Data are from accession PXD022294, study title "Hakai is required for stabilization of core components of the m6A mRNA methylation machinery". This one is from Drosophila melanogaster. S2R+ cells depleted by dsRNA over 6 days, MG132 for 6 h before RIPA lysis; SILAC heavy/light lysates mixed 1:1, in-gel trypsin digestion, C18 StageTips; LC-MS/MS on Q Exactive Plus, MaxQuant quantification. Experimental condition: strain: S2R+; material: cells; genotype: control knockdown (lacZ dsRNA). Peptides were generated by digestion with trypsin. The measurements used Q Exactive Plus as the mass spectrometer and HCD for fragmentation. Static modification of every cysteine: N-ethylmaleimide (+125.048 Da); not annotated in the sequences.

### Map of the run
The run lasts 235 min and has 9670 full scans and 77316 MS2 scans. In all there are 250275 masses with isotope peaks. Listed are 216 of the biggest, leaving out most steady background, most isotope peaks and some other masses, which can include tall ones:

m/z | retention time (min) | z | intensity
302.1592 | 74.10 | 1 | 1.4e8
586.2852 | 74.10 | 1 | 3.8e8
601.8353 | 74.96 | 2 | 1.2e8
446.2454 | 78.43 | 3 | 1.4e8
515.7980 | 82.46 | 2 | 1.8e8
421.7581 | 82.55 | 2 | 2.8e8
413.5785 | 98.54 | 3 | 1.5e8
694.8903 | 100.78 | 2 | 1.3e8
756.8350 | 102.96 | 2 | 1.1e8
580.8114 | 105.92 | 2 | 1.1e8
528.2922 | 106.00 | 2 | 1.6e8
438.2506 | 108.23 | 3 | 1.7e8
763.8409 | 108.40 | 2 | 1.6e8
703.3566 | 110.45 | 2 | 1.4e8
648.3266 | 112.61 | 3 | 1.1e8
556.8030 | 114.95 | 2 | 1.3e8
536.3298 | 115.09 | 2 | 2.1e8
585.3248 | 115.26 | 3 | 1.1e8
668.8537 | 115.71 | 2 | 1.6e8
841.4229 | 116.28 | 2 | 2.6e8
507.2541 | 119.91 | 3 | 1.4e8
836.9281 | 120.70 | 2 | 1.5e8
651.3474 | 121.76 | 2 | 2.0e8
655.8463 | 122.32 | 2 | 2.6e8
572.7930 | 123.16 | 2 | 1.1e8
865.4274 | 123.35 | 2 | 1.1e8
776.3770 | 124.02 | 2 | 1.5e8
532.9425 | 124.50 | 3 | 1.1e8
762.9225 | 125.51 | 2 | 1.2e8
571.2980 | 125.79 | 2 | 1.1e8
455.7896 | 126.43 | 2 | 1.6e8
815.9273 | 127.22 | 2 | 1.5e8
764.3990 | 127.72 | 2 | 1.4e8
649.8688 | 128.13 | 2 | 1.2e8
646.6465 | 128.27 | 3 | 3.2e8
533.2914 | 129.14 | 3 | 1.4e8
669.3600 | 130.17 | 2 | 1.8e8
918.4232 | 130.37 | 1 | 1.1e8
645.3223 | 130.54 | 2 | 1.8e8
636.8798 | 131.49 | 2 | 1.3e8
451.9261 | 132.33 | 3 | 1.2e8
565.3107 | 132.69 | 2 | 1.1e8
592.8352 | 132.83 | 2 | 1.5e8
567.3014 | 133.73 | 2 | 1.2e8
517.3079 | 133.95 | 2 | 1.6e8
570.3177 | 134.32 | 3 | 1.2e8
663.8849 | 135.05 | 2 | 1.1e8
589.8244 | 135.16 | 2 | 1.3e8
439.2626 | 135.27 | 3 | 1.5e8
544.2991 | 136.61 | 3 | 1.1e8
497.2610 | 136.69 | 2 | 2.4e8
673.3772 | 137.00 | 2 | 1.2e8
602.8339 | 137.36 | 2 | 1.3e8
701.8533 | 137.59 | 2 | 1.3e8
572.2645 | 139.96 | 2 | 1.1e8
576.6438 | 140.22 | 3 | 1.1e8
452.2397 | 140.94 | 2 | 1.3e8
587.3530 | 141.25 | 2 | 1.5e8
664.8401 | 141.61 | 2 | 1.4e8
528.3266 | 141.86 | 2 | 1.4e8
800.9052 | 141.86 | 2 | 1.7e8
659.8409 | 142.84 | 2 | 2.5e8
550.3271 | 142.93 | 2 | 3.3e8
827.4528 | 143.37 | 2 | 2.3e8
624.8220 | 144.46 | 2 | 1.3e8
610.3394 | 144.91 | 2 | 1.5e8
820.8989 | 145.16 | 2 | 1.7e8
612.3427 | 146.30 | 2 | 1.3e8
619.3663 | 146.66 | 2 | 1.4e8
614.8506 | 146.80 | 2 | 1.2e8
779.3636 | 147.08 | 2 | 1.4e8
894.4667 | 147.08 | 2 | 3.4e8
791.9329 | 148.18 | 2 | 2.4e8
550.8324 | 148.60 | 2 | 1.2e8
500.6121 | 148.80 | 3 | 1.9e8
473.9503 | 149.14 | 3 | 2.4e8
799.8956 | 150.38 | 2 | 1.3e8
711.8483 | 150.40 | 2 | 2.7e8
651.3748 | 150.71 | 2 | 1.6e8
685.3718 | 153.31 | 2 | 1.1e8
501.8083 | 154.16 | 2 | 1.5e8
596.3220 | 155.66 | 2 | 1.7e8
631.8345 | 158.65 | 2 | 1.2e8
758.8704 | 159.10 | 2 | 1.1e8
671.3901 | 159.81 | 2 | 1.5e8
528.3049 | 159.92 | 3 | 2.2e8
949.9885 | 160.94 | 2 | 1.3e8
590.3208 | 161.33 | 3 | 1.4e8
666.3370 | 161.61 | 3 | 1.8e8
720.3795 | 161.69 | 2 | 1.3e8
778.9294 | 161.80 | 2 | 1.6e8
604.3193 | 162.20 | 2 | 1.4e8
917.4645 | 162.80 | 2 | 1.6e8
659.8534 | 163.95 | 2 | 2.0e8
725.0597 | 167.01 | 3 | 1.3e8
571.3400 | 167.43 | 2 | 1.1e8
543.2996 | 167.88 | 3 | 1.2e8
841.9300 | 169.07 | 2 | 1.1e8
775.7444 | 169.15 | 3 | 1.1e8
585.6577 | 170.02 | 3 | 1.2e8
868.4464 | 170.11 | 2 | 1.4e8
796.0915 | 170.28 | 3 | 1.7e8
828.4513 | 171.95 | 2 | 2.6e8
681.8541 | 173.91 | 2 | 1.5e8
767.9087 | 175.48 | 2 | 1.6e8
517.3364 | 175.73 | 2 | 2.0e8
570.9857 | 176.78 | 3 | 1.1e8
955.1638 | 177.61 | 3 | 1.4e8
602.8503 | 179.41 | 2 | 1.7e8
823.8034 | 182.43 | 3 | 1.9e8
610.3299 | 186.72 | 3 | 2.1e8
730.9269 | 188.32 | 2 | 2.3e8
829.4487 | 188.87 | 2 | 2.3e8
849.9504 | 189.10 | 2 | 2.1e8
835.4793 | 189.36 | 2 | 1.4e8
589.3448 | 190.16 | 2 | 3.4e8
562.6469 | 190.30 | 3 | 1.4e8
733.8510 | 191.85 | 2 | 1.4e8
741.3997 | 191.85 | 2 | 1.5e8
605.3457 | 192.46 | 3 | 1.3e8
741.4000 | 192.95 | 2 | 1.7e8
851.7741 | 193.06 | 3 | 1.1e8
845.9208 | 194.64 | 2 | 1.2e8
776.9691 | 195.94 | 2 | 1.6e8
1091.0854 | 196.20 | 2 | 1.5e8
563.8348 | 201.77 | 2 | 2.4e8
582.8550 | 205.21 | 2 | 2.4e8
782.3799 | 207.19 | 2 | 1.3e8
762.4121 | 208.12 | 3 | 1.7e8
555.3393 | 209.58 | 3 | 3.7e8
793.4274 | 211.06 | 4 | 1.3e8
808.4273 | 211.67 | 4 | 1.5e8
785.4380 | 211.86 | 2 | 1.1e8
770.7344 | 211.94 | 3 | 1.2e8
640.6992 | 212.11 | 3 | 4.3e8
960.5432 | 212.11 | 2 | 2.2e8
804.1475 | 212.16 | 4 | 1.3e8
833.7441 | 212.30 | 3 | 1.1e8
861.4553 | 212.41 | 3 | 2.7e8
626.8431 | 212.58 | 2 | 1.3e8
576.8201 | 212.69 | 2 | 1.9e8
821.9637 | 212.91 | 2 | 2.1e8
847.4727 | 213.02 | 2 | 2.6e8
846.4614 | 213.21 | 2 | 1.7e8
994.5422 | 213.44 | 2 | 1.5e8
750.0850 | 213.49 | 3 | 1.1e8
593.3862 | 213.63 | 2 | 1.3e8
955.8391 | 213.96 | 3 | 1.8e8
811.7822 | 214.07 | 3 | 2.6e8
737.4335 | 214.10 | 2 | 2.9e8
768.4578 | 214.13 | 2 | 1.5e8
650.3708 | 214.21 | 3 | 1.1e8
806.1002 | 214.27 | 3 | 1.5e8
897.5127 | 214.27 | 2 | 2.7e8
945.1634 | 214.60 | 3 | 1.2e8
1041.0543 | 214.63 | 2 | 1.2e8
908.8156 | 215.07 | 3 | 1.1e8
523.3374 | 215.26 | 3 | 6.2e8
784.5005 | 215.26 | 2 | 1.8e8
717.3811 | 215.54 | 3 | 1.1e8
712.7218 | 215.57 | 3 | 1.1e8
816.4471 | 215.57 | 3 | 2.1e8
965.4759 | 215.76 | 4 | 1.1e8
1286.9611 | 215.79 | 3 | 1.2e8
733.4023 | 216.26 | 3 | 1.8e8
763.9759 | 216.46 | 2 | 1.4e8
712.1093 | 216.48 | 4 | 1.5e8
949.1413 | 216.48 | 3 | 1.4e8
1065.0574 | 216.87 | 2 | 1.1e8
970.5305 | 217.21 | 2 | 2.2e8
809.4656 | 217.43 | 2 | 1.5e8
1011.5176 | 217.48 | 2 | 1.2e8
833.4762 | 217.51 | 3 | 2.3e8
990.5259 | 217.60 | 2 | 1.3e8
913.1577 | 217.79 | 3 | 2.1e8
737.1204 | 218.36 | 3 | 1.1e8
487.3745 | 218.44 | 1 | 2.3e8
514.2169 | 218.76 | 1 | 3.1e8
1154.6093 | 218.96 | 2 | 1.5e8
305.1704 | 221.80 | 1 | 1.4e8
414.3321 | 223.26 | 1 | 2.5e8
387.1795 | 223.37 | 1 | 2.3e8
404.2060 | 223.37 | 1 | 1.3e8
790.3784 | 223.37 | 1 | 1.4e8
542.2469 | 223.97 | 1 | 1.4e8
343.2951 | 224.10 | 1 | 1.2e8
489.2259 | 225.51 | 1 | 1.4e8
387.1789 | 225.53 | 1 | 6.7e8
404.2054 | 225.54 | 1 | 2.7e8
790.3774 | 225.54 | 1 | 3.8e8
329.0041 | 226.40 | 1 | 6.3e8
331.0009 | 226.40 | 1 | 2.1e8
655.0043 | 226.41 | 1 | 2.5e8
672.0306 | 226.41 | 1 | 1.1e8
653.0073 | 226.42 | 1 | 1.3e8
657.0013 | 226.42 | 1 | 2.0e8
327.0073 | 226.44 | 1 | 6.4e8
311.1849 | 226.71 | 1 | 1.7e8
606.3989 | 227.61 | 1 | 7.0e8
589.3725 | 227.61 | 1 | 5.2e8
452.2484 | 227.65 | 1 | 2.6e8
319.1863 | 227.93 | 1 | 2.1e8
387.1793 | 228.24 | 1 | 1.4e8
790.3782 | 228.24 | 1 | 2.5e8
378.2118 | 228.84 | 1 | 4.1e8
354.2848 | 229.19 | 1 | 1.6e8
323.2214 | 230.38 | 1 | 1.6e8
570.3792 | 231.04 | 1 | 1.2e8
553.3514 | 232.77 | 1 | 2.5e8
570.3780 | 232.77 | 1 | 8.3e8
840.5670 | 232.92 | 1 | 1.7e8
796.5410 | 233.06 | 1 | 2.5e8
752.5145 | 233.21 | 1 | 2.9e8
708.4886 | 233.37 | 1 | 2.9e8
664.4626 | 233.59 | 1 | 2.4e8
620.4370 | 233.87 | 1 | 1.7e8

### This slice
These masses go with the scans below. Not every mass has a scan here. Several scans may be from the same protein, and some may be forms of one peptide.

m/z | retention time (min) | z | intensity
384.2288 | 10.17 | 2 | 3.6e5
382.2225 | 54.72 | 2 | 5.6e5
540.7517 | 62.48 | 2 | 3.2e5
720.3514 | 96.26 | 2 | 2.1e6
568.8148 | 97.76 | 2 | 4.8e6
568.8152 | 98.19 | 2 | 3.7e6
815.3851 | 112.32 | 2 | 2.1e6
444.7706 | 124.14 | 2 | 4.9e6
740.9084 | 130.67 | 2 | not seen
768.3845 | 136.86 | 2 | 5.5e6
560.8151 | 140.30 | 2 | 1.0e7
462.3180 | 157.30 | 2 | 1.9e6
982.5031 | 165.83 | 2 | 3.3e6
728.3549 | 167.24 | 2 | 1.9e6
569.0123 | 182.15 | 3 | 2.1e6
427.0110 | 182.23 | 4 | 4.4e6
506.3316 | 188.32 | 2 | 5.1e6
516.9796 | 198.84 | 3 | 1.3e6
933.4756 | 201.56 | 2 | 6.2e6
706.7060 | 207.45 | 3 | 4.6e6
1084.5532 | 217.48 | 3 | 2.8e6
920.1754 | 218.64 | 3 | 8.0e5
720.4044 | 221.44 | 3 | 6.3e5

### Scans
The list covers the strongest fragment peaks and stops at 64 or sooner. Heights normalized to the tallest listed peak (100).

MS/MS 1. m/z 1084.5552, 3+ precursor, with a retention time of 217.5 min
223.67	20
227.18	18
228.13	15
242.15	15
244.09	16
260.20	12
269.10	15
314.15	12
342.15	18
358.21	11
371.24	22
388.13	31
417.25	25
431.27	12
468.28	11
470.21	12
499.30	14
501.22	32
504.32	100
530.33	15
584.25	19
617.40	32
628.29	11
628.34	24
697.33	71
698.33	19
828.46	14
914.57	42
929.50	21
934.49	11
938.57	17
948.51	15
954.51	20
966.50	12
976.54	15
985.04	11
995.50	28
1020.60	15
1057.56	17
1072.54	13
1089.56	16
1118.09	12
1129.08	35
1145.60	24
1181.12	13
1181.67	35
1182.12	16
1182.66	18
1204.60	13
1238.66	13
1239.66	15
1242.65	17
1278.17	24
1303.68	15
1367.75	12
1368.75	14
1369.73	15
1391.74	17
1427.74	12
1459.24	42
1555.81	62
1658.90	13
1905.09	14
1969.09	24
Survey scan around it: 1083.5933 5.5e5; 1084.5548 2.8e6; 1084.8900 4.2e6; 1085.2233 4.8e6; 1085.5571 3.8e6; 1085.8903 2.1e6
Annotated peaks:
- 697.33: b5
- 1129.08: y19 2+
- 617.40: y5
- 995.50: b8
- 1278.17: y22 2+
- 584.25: b4
- 342.15: b2
- 1391.74: y24 2+
- 1242.65: y21 2+
- 1072.54: y18 2+
- 470.21: b3
- 260.20: y2
- 314.15: a2
- 934.49: y16 2+
- 358.21: int PFI
Proposed sequence: CLQNLANLIEFGGKEQYM[Oxidation]EVVNPFILK
Match probability: 0.90
From: GH13542p (vap, Q8IR23)

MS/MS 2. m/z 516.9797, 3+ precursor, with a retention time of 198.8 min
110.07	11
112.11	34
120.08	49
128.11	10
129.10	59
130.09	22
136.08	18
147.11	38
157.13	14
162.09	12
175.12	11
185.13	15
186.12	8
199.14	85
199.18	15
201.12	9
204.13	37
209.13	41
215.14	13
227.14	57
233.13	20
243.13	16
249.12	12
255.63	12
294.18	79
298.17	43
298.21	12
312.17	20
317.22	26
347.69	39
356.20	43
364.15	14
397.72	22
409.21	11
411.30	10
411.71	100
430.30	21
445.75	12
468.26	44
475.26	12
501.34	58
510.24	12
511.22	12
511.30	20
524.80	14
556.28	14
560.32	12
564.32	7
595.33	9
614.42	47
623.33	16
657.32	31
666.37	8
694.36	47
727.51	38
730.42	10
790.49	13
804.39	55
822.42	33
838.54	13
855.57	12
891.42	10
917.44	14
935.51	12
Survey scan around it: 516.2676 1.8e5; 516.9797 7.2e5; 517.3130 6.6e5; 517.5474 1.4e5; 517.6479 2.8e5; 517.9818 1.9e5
Annotated peaks:
- 411.71: b7 2+
- 129.10: y1-H2O
- 501.34: y5
- 614.42: y6
- 694.36: b6
- 468.26: b8 2+
- 347.69: b6 2+
- 147.11: y1
- 727.51: y7
- 204.13: y2
- 822.42: b7
- 317.22: y3
- 130.09: y1-NH3
- 430.30: y4
- 511.30: p-NH3 3+
- 312.17: b5 2+
- 623.33: b5
- 185.13: int LA
- 524.80: b9 2+
- 157.13: int LA-CO
- 215.14: int TL
- 838.54: y8-NH3
- 560.32: b10 2+
- 255.63: b4 2+
- 510.24: b4
- 935.51: b8
- 298.21: int LIA
- 855.57: y8
- 110.07: imm(H)
- 411.30: int LIAL
- 595.33: a5
- 666.37: a6
- 186.12: y2-H2O
Proposed sequence: HRDTLAQLIALLGK
Match probability: 0.99
From: EG:165H7.3 protein (ebo, O46055)

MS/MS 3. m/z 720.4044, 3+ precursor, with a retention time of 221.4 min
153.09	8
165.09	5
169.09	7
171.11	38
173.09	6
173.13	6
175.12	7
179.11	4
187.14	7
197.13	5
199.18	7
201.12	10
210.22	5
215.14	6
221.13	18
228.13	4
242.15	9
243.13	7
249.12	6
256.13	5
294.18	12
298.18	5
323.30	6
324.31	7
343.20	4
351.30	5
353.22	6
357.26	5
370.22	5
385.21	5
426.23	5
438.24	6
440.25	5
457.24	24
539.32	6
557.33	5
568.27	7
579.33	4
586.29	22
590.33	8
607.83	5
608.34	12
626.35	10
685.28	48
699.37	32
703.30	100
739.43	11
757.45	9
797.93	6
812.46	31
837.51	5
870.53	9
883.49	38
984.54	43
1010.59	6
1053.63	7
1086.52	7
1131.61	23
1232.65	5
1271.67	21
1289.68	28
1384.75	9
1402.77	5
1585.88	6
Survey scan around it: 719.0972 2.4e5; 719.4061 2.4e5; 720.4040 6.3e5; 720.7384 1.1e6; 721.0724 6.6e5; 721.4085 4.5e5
Annotated peaks:
- 984.54: y8
- 171.11: b2
- 883.49: y7
- 699.37: y5
- 812.46: y6
- 1289.68: y11
- 457.24: y3
- 1131.61: y9
- 586.29: y4
- 1271.67: y11-H2O
- 221.13: int TF-CO
- 294.18: y2
- 739.43: b8-H2O
- 626.35: b7-H2O
- 201.12: int LS
- 1384.75: y12-H2O
- 242.15: b3
- 870.53: b9
- 757.45: b8
- 187.14: int TL-CO
- 243.13: int IE
- 568.27: y4-H2O
- 1010.59: b11-H2O
- 215.14: int TL
- 539.32: b6-H2O
- 173.09: int AT
- 173.13: int LS-CO
- 249.12: int TF
- 1232.65: y10
- 1402.77: y12
- 607.83: y10-H2O 2+
- 557.33: b6
- 197.13: int TL-H2O
- 426.23: b5-H2O
- 343.20: b4
Proposed sequence: VAATTLSLLGTFTALIEYFK
Match probability: 0.99
From: EG:165H7.3 protein (ebo, O46055)

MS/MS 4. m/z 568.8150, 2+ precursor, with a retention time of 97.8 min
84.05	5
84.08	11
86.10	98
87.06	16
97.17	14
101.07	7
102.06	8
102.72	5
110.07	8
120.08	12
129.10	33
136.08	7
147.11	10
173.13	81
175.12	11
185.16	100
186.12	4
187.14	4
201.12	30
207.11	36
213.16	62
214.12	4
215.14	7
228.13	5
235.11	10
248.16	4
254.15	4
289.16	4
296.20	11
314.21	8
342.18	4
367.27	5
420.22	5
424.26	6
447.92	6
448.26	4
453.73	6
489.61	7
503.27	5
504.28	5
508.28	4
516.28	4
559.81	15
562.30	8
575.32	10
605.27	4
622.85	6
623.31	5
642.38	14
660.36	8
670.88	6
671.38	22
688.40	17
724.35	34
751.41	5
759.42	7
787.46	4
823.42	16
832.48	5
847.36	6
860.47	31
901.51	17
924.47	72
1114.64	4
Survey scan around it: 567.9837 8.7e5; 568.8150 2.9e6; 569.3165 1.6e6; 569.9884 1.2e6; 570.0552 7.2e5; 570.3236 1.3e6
Annotated peaks:
- 185.16: a2
- 86.10: imm(L/I)
- 173.13: int VT-CO
- 924.47: y8
- 213.16: b2
- 724.35: y6
- 129.10: y1-H2O
- 860.47: y8-CH4SO
- 201.12: int VT
- 823.42: y7
- 559.81: p-H2O 2+
- 84.08: imm(K-NH3)
- 296.20: b3-H2O
- 147.11: y1
- 314.21: b3
- 660.36: y6-CH4SO
- 215.14: int LT
- 759.42: y7-CH4SO
- 453.73: y8-H2O 2+
- 623.31: y5
- 503.27: y9-H2O 2+
- 248.16: y2
- 508.28: y4
- 187.14: int LT-CO
Proposed sequence: LVTVTDM[Oxidation]LTK
Match probability: 0.99
From: GH13542p (vap, Q8IR23)

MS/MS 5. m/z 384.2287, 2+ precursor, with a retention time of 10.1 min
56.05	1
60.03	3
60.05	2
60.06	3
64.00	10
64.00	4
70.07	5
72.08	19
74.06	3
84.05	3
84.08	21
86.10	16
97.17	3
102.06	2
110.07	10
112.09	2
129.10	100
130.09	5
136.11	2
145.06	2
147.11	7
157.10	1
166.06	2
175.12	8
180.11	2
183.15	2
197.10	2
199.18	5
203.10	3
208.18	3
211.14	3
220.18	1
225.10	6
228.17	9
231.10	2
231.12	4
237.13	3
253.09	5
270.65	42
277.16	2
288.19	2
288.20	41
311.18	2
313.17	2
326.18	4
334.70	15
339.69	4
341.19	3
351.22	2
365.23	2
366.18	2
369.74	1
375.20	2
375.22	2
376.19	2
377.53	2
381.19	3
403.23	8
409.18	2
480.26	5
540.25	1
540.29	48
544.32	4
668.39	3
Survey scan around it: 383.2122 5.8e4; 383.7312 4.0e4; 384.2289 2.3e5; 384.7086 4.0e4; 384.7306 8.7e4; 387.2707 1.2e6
Annotated peaks: none made
Proposed sequence: not identified

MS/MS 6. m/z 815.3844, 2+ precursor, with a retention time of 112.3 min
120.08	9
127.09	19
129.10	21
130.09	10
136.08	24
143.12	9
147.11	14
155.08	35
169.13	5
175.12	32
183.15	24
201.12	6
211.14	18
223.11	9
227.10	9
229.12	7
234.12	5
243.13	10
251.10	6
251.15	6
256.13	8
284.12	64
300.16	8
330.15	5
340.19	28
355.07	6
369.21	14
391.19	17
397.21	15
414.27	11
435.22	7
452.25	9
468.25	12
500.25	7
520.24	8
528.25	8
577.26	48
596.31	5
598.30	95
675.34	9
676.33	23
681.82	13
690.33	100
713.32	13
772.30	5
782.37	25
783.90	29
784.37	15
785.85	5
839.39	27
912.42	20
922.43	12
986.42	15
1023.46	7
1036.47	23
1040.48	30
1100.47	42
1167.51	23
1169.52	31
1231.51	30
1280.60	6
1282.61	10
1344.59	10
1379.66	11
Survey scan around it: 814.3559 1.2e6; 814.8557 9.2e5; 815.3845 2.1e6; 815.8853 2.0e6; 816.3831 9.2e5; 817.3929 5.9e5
Annotated peaks:
- 690.33: y11 2+
- 598.30: y4
- 175.12: y1
- 1169.52: y9
- 1040.48: y8
- 340.19: int PLE
- 136.08: imm(Y)
- 912.42: y7
- 784.37: y6
- 681.82: y11-NH3 2+
- 713.32: y5
- 468.25: int PLEQ
- 1379.66: y11
- 1282.61: y10
- 223.11: a2
- 1023.46: y8-NH3
- 251.10: b2
- 330.15: b3-H2O
- 596.31: int PLEQQ
Proposed sequence: YSPLEQQADPYYR
Match probability: 0.99
From: Solute carrier family 35 member E1 homolog (CG14621, Q9VR50)
Likely also present: GPELMNM[Oxidation]YVGESER/2 at m/z 814.36, with b2 155.08, b3 284.12, y3 391.19, b4 397.21, y4 520.24, b5 528.25, y5 577.26, y6 676.33, y7 839.39, y8 986.42, y9 1100.47, y10 1231.51, y11 1344.59

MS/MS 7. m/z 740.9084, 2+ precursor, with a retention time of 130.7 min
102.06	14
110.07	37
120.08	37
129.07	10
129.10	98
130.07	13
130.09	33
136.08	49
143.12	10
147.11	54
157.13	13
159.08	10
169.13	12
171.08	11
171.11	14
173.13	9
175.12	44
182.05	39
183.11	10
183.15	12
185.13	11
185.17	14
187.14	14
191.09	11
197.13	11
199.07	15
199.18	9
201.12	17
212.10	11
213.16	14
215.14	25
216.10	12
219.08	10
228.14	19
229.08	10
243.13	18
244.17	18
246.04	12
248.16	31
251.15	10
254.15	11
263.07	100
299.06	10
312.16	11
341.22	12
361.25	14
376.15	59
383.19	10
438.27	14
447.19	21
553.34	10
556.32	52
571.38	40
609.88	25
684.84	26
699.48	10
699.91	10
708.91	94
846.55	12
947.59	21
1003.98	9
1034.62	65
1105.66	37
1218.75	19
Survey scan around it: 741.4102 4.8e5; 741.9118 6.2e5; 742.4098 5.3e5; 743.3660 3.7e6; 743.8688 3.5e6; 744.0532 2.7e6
Annotated peaks:
- 263.07: b2
- 129.10: y1-H2O
- 708.91: p-CH4SO 2+
- 1034.62: y9
- 376.15: b3
- 147.11: y1
- 571.38: y5
- 120.08: imm(F)
- 1105.66: y10
- 130.09: y1-NH3
- 248.16: y2
- 609.88: y11 2+
- 947.59: y8
- 447.19: b4
- 1218.75: y11
- 199.07: b2-CH4SO
- 361.25: y3
- 846.55: y7
- 312.16: b3-CH4SO
- 699.48: y6
- 553.34: y10 2+
- 383.19: b4-CH4SO
Proposed sequence: DM[Oxidation]LASTFKPILTK
Match probability: 0.99
From: EG:165H7.3 protein (ebo, O46055)

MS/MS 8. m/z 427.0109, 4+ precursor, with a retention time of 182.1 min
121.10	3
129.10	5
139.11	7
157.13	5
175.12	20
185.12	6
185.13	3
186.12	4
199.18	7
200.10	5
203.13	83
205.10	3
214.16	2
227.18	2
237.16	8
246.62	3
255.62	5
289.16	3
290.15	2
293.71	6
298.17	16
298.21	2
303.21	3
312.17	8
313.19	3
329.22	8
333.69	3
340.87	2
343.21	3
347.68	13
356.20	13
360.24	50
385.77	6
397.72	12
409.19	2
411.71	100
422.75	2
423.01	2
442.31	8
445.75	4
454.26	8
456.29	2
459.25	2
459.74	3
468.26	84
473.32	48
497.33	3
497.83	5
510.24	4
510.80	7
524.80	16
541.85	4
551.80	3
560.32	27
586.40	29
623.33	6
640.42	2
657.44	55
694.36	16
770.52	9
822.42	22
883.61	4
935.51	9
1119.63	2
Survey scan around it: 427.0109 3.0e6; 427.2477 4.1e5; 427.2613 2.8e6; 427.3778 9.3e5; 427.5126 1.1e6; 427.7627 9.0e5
Relative to scan 2, the neutral mass is about 156.10 Da heavier. Recurring here: scan 2's b6, b6 2+, b7, b7 2+, b8, b8 2+, b9 2+ and b10 2+. Moved by the same mass: scan 2's y1 to 303.21 (y2 here), y2 to 360.24 (y3 here), y3 to 473.32 (y4 here), y4 to 586.40 (y5 here), y5 to 657.44 (y6 here).
Annotated peaks:
- 411.71: b7 2+
- 468.26: b8 2+
- 657.44: y6
- 360.24: y3
- 473.32: y4
- 586.40: y5
- 560.32: b10 2+
- 822.42: b7
- 175.12: y1
- 524.80: b9 2+
- 694.36: b6
- 347.68: b6 2+
- 935.51: b8
- 770.52: y7
- 329.22: y6 2+
- 237.16: y4 2+
- 312.17: b5 2+
- 442.31: y8 2+
- 199.18: int LI-CO
- 293.71: y5 2+
- 623.33: b5
- 385.77: y7 2+
- 255.62: b4 2+
- 497.83: y9-NH3 2+
- 200.10: int AQ
- 157.13: int LA-CO
- 510.24: b4
- 541.85: y10 2+
- 186.12: int GK
- 883.61: y8
- 185.13: int LA
- 205.10: b3 2+
- 343.21: y3-NH3
- 551.80: b10-NH3 2+
- 246.62: b4-H2O 2+
- 459.74: b8-NH3 2+
- 303.21: y2
- 313.19: int LAQ
- 640.42: y6-NH3
- 456.29: y4-NH3
- 409.19: b3
- 227.18: int LI
- 423.01: p-NH3 4+ isotope
- 298.21: int LIA
- 459.25: b8-H2O 2+
- 422.75: p-NH3 4+
- 1119.63: b10
Proposed sequence: HRDTLAQLIALLGKR
Match probability: 0.99
From: EG:165H7.3 protein (ebo, O46055)

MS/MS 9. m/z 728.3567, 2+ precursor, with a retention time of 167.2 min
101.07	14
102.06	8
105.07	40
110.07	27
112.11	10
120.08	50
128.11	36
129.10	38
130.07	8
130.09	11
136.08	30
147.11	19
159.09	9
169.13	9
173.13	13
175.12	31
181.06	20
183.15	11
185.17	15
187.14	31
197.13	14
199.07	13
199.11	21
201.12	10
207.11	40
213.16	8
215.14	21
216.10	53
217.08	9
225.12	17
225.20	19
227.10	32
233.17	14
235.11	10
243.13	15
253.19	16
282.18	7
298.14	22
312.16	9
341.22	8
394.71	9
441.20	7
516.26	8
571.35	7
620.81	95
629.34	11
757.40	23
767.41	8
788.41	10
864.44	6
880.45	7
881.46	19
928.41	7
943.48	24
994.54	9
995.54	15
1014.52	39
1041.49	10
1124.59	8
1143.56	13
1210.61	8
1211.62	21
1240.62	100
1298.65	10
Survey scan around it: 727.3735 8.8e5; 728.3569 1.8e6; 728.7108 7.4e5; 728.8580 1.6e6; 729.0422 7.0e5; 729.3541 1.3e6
Annotated peaks:
- 1240.62: y9
- 620.81: y9 2+
- 216.10: b2
- 1014.52: y7
- 175.12: y1
- 943.48: y6
- 757.40: y5
- 298.14: int PEA
- 101.07: imm(Q)
- 1143.56: y8
- 199.07: b2-NH3
- 629.34: y4
- 159.09: imm(W)
- 102.06: imm(E)
- 516.26: y3
Proposed sequence: SQPEAWQLCLR
Match probability: 0.99
From: EG:165H7.3 protein (ebo, O46055)

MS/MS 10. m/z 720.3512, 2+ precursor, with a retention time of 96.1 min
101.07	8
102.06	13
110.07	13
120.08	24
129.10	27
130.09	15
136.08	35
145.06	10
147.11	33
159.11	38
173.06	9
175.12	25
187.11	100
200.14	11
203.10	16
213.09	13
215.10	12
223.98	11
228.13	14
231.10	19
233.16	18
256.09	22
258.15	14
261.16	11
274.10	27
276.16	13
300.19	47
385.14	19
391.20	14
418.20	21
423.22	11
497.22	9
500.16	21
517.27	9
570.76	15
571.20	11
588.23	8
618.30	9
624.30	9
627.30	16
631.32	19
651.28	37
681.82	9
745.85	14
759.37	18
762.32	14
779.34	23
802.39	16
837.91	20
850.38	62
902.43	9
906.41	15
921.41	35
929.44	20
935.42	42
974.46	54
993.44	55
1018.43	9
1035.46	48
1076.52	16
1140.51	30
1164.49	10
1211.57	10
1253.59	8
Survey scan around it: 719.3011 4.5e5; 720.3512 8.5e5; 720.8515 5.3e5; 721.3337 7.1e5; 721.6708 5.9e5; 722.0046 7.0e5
Annotated peaks:
- 187.11: b2
- 993.44: y8
- 300.19: b3
- 159.11: a2
- 1140.51: y9
- 175.12: y1
- 120.08: imm(F)
- 418.20: y3
- 929.44: y8-CH4SO
- 631.32: y5
- 759.37: y6
- 1076.52: y9-CH4SO
- 627.30: y10 2+
- 906.41: y7
- 570.76: y9 2+
- 102.06: imm(E)
- 517.27: y4
- 497.22: y8 2+
- 618.30: y10-H2O 2+
- 101.07: imm(Q)
- 1253.59: y10
Proposed sequence: SVLFSM[Oxidation]QNVNER
Match probability: 0.99
From: EG:165H7.3 protein (ebo, O46055)

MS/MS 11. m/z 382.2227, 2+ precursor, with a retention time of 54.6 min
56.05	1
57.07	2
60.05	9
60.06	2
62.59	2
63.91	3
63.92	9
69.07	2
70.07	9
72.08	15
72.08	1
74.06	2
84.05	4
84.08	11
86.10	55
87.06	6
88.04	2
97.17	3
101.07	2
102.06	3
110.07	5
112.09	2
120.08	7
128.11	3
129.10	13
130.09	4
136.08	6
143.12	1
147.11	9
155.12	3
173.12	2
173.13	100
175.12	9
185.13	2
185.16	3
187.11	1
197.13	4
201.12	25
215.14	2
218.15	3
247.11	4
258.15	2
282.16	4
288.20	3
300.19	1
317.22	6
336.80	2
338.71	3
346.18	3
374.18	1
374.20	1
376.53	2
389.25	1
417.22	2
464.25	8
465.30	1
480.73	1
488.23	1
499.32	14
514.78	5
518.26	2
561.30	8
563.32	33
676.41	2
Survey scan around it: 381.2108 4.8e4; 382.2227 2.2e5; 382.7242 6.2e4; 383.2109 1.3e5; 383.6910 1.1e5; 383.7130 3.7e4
Annotated peaks:
- 173.13: a2
- 86.10: imm(L/I)
- 563.32: y5
- 201.12: b2
- 72.08: imm(V)
- 499.32: y5-CH4SO
- 129.10: y1-H2O
- 84.08: imm(K-NH3)
- 147.11: y1
- 60.05: a1
- 464.25: y4
- 317.22: y3
- 247.11: int VM[Oxidation]
- 282.16: y5 2+
- 130.09: y1-NH3
- 346.18: int VM[Oxidation]V
- 338.71: y6 2+
- 218.15: y2
- 417.22: int VM[Oxidation]VA
- 676.41: y6
- 300.19: b3
Proposed sequence: SLVM[Oxidation]VAK
Match probability: 0.99
From: GH13542p (vap, Q8IR23)

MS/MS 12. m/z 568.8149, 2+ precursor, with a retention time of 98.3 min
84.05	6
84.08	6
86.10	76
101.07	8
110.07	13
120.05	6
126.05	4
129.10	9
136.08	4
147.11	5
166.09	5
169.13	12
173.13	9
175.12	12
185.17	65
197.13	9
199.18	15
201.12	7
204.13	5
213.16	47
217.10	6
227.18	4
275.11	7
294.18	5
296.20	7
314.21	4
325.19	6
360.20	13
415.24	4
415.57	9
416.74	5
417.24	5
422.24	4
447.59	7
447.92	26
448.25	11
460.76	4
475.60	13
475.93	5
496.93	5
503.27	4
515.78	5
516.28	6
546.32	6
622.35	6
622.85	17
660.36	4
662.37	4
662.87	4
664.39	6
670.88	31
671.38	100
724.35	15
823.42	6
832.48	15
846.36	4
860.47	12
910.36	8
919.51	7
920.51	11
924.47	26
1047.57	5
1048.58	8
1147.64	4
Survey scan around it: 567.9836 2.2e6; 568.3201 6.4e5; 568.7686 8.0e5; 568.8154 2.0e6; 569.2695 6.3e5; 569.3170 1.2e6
The same precursor as scan 4 and at about the same time. Recurring here: scan 4's b2, b3, y1, y6, y7 and y8.
Annotated peaks:
- 86.10: imm(L/I)
- 185.17: a2
- 213.16: b2
- 924.47: y8
- 724.35: y6
- 860.47: y8-CH4SO
- 129.10: y1-H2O
- 296.20: b3-H2O
- 84.08: imm(K-NH3)
- 823.42: y7
- 147.11: y1
- 503.27: y9-H2O 2+
- 314.21: b3
- 660.36: y6-CH4SO
Proposed sequence: LVTVTDM[Oxidation]LTK
Match probability: 0.90
From: GH13542p (vap, Q8IR23)
Likely also present: LVM[Oxidation]PPVQSPAGPHVVR/3 at m/z 567.32, with y1 175.12, b3 360.20, y6 664.39, y8 832.48, y9 919.51, y10 1047.57

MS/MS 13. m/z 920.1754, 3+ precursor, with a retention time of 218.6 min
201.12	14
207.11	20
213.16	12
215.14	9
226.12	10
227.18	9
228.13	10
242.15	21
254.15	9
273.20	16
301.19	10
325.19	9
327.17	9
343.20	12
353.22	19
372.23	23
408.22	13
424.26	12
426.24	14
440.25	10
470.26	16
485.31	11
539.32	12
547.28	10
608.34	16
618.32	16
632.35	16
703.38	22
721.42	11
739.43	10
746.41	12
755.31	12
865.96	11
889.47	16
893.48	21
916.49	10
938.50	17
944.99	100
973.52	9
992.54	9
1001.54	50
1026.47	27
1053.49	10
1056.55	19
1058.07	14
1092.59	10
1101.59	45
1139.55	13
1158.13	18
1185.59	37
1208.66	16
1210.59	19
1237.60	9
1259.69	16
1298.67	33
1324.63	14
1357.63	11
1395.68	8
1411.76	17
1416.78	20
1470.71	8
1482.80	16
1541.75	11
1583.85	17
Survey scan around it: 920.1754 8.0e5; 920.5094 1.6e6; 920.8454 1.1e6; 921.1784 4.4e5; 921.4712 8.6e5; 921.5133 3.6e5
Against scan 3, this peptide measures about 599.31 Da heavier. Shared peaks include that scan's b3 and b4. Moved by the same mass: scan 3's y2 to 893.48 (y9 here), y3 to 1056.55 (y10 here), y4 to 1185.59 (y11 here), y5 to 1298.67 (y12 here), y6 to 1411.76 (y13 here).
Annotated peaks:
- 944.99: y18 2+
- 1001.54: y19 2+
- 1101.59: y21 2+
- 1185.59: y11
- 1298.67: y12
- 893.48: y9
- 242.15: b3
- 1056.55: y10
- 1158.13: y22 2+
- 1411.76: y13
- 1583.85: y15
- 618.32: y7
- 1482.80: y14
- 1208.66: y23 2+
- 426.24: b5-H2O
- 201.12: y2-NH3
- 1058.07: y20 2+
- 343.20: b4
- 539.32: b6-H2O
- 746.41: y8
- 865.96: y16 2+
- 916.49: y17 2+
- 547.28: y6
- 1092.59: y21-H2O 2+
- 739.43: b8-H2O
- 215.14: int TL
- 325.19: b4-H2O
- 227.18: int LL
- 992.54: y19-H2O 2+
Proposed sequence: VAATTLSLLGTFTALIEYFKATGGNAK
Match probability: 0.99
From: EG:165H7.3 protein (ebo, O46055)

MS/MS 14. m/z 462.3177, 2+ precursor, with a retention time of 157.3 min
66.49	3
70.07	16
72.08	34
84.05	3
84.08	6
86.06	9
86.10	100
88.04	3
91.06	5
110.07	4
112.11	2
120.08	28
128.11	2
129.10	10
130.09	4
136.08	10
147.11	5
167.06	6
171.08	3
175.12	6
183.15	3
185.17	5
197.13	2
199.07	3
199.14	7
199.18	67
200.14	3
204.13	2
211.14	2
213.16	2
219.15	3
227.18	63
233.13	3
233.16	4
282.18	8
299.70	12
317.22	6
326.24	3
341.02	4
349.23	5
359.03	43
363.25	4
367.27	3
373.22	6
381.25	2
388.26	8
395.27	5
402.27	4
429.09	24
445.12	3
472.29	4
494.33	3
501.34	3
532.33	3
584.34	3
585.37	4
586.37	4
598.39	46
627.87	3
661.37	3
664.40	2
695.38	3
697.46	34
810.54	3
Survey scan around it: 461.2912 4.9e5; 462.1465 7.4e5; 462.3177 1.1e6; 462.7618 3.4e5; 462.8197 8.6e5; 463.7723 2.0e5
Annotated peaks:
- 86.10: imm(L/I)
- 199.18: a2
- 227.18: b2
- 598.39: y6
- 72.08: imm(V)
- 697.46: y7
- 70.07: imm(P)
- 299.70: y6 2+
- 129.10: y1-H2O
- 282.18: int PLA
- 388.26: y4
- 317.22: y3
- 84.08: imm(K-NH3)
- 147.11: y1
- 395.27: int PLAL
- 185.17: int IV-CO
- 349.23: y7 2+
- 130.09: y1-NH3
- 183.15: int PL-CO
- 501.34: y5
- 326.24: b3
- 810.54: y8
- 204.13: y2
- 381.25: int VPLA
- 197.13: int VP
- 213.16: int IV
- 211.14: int PL
Proposed sequence: LIVPLALGK
Match probability: 0.99
From: Solute carrier family 35 member E1 homolog (CG14621, Q9VR50)

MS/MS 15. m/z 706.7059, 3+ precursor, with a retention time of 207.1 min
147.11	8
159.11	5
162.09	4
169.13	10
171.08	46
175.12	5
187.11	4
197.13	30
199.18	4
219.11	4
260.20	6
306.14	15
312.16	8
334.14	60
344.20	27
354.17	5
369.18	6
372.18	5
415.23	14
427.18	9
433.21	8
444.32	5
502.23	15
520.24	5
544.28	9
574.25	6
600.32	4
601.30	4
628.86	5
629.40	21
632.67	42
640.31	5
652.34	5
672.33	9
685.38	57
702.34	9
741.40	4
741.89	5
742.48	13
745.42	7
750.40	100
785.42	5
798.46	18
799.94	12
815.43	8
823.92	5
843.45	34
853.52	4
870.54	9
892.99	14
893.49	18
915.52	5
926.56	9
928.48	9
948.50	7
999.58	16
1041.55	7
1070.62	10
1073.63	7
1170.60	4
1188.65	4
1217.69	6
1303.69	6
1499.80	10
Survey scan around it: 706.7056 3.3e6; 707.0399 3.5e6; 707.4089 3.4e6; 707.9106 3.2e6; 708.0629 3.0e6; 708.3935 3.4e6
Annotated peaks: none made
Proposed sequence: no reliable match

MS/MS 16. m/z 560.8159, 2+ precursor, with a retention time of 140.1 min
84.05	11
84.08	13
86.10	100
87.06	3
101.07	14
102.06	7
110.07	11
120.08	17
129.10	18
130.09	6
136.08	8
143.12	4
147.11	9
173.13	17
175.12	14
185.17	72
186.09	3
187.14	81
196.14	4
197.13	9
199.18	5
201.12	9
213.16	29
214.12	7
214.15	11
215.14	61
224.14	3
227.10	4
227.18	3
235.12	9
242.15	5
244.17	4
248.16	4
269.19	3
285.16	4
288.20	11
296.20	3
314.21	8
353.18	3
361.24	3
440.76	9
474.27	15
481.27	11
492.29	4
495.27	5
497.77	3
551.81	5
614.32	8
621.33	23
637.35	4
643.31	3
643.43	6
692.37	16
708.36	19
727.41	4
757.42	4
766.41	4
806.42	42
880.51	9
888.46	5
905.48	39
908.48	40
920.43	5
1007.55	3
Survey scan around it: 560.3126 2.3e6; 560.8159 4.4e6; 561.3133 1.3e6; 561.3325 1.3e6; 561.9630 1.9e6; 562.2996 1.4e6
Compared with scan 12, this peptide measures about 16.00 Da lighter. Recurring here: that scan's b2, b3 and y1. Moved by the same mass: that scan's y6 to 708.36, y8 to 908.48.
Annotated peaks:
- 86.10: imm(L/I)
- 185.17: a2
- 908.48: y8
- 213.16: b2
- 708.36: y6
- 129.10: y1-H2O
- 84.08: imm(K-NH3)
- 147.11: y1
- 314.21: b3
- 130.09: y1-NH3
- 551.81: p-H2O 2+
- 495.27: y9-H2O 2+
- 248.16: y2
- 492.29: y4
- 296.20: b3-H2O
- 1007.55: y9
- 361.24: y3
Proposed sequence: LVTVTDMLTK
Match probability: 0.98
From: GH13542p (vap, Q8IR23)
Likely also present: TLVNAFGELR/2 at m/z 560.31, with y1 175.12, b2 215.14, y2 288.20, y4 474.27, y5 621.33, y6 692.37, y7 806.42, y8 905.48

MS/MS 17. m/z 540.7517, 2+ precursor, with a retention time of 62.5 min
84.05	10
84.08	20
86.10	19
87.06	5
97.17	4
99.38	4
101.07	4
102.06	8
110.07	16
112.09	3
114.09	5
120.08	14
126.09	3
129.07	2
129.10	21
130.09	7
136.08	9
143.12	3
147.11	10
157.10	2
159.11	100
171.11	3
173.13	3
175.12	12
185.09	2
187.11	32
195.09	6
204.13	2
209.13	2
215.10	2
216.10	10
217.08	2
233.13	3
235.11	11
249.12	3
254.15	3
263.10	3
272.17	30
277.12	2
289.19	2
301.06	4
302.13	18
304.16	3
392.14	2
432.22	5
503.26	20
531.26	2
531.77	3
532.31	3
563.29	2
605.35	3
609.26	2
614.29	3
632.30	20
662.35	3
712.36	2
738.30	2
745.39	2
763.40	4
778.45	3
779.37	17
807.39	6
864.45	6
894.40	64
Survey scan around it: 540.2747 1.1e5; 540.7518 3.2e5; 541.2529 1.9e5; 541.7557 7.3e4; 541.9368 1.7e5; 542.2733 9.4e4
Annotated peaks:
- 159.11: a2
- 894.40: y7
- 187.11: b2
- 632.30: y5
- 503.26: y4
- 302.13: b3
- 779.37: y6
- 120.08: imm(F)
- 175.12: y1
- 235.11: int DF-CO
- 84.05: imm(E-H2O)
- 102.06: imm(E)
- 432.22: y3
- 101.07: imm(Q)
- 112.09: imm(R-NH3)
- 263.10: int DF
- 304.16: y2
- 249.12: int FE-CO
- 614.29: y5-H2O
- 277.12: int FE
- 215.10: int VD
- 392.14: int DFE
Proposed sequence: SVDFEAQER
Match probability: 0.99
From: Lethal (2) 01810 (l(2)01810, F2YPN7)

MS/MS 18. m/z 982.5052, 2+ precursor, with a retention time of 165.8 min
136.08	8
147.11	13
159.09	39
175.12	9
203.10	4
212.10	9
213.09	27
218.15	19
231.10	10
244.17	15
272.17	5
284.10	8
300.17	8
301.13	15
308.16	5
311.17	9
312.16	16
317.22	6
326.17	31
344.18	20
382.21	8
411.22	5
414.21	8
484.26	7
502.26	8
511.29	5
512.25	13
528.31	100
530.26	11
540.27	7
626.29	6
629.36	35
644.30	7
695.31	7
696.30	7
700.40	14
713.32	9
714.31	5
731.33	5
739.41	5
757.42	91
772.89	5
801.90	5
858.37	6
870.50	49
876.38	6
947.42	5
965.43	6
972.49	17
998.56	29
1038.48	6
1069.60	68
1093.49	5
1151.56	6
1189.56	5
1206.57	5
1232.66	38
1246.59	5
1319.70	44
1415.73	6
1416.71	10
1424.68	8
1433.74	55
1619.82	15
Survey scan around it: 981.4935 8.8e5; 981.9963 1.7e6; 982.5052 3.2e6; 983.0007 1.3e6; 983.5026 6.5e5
Annotated peaks:
- 528.31: y5
- 757.42: y8
- 1069.60: y11
- 1433.74: y14
- 870.50: y9
- 1319.70: y13
- 159.09: imm(W)
- 1232.66: y12
- 629.36: y6
- 326.17: b3-H2O
- 998.56: y10
- 213.09: b2-H2O
- 344.18: b3
- 218.15: y2
- 1619.82: y15
- 301.13: int WN
- 700.40: y7
- 512.25: b4-H2O
- 147.11: y1
- 530.26: b4
- 231.10: b2
- 1416.71: y14-NH3
- 212.10: int PN
- 713.32: b6-H2O
- 311.17: int PNV
- 414.21: int LWN
- 382.21: int PNVA
- 502.26: a4
- 136.08: imm(Y)
- 300.17: int LW
- 644.30: b5
- 626.29: b5-H2O
- 317.22: y3
- 1415.73: y14-H2O
- 965.43: b8
- 876.38: b7-H2O
- 731.33: b6
- 801.90: y15-NH3 2+
- 947.42: b8-H2O
- 714.31: b6-NH3
- 1093.49: b9
- 1206.57: b10
- 272.17: int LW-CO
- 511.29: y5-NH3
- 739.41: y8-H2O
- 1189.56: b10-NH3
- 203.10: a2
Proposed sequence: ETLWNSYAQLGATPNVAK with an M+1 precursor
Match probability: 0.99
From: EG:165H7.3 protein (ebo, O46055)

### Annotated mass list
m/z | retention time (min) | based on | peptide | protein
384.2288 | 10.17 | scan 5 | no label | -
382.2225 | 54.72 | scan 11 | SLVM[Oxidation]VAK | vap
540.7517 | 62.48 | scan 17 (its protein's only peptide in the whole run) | SVDFEAQER | Lethal (2) 01810 (F2YPN7) (rests on one peptide)
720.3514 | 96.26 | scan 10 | SVLFSM[Oxidation]QNVNER | ebo
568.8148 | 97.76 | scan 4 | LVTVTDM[Oxidation]LTK | vap
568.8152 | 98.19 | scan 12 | LVTVTDM[Oxidation]LTK | vap
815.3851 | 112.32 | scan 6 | YSPLEQQADPYYR | CG14621
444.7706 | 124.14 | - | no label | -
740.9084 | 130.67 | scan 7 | DM[Oxidation]LASTFKPILTK | ebo
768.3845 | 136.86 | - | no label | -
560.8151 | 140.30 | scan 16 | LVTVTDMLTK | vap
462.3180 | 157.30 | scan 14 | LIVPLALGK | CG14621
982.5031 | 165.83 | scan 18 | ETLWNSYAQLGATPNVAK with an M+1 precursor | ebo
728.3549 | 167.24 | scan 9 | SQPEAWQLCLR | ebo
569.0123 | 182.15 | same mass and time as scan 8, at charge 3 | HRDTLAQLIALLGKR | ebo
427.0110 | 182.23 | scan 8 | HRDTLAQLIALLGKR | ebo
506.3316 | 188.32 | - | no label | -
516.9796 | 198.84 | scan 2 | HRDTLAQLIALLGK | ebo
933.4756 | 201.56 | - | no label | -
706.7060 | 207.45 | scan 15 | no label | -
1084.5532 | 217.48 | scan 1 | CLQNLANLIEFGGKEQYM[Oxidation]EVVNPFILK | vap
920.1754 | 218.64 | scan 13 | VAATTLSLLGTFTALIEYFKATGGNAK | ebo
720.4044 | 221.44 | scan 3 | VAATTLSLLGTFTALIEYFK | ebo

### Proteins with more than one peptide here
- Scans 1, 4, 11, 12 and 16: 3 peptides of GH13542p (vap, Q8IR23). These scans cover residues 835-868 and 935-944 of its 954 residues.
- Scans 2, 3, 7, 8, 9, 10, 13 and 18: 8 peptides of EG:165H7.3 protein (ebo, O46055). These scans cover residues 51-61, 103-120, 122-136, 729-768 and 949-960 of its 1060 residues.
- Scans 6 and 14: 2 peptides of Solute carrier family 35 member E1 homolog (CG14621, Q9VR50). These scans cover residues 80-88 and 324-336 of its 373 residues.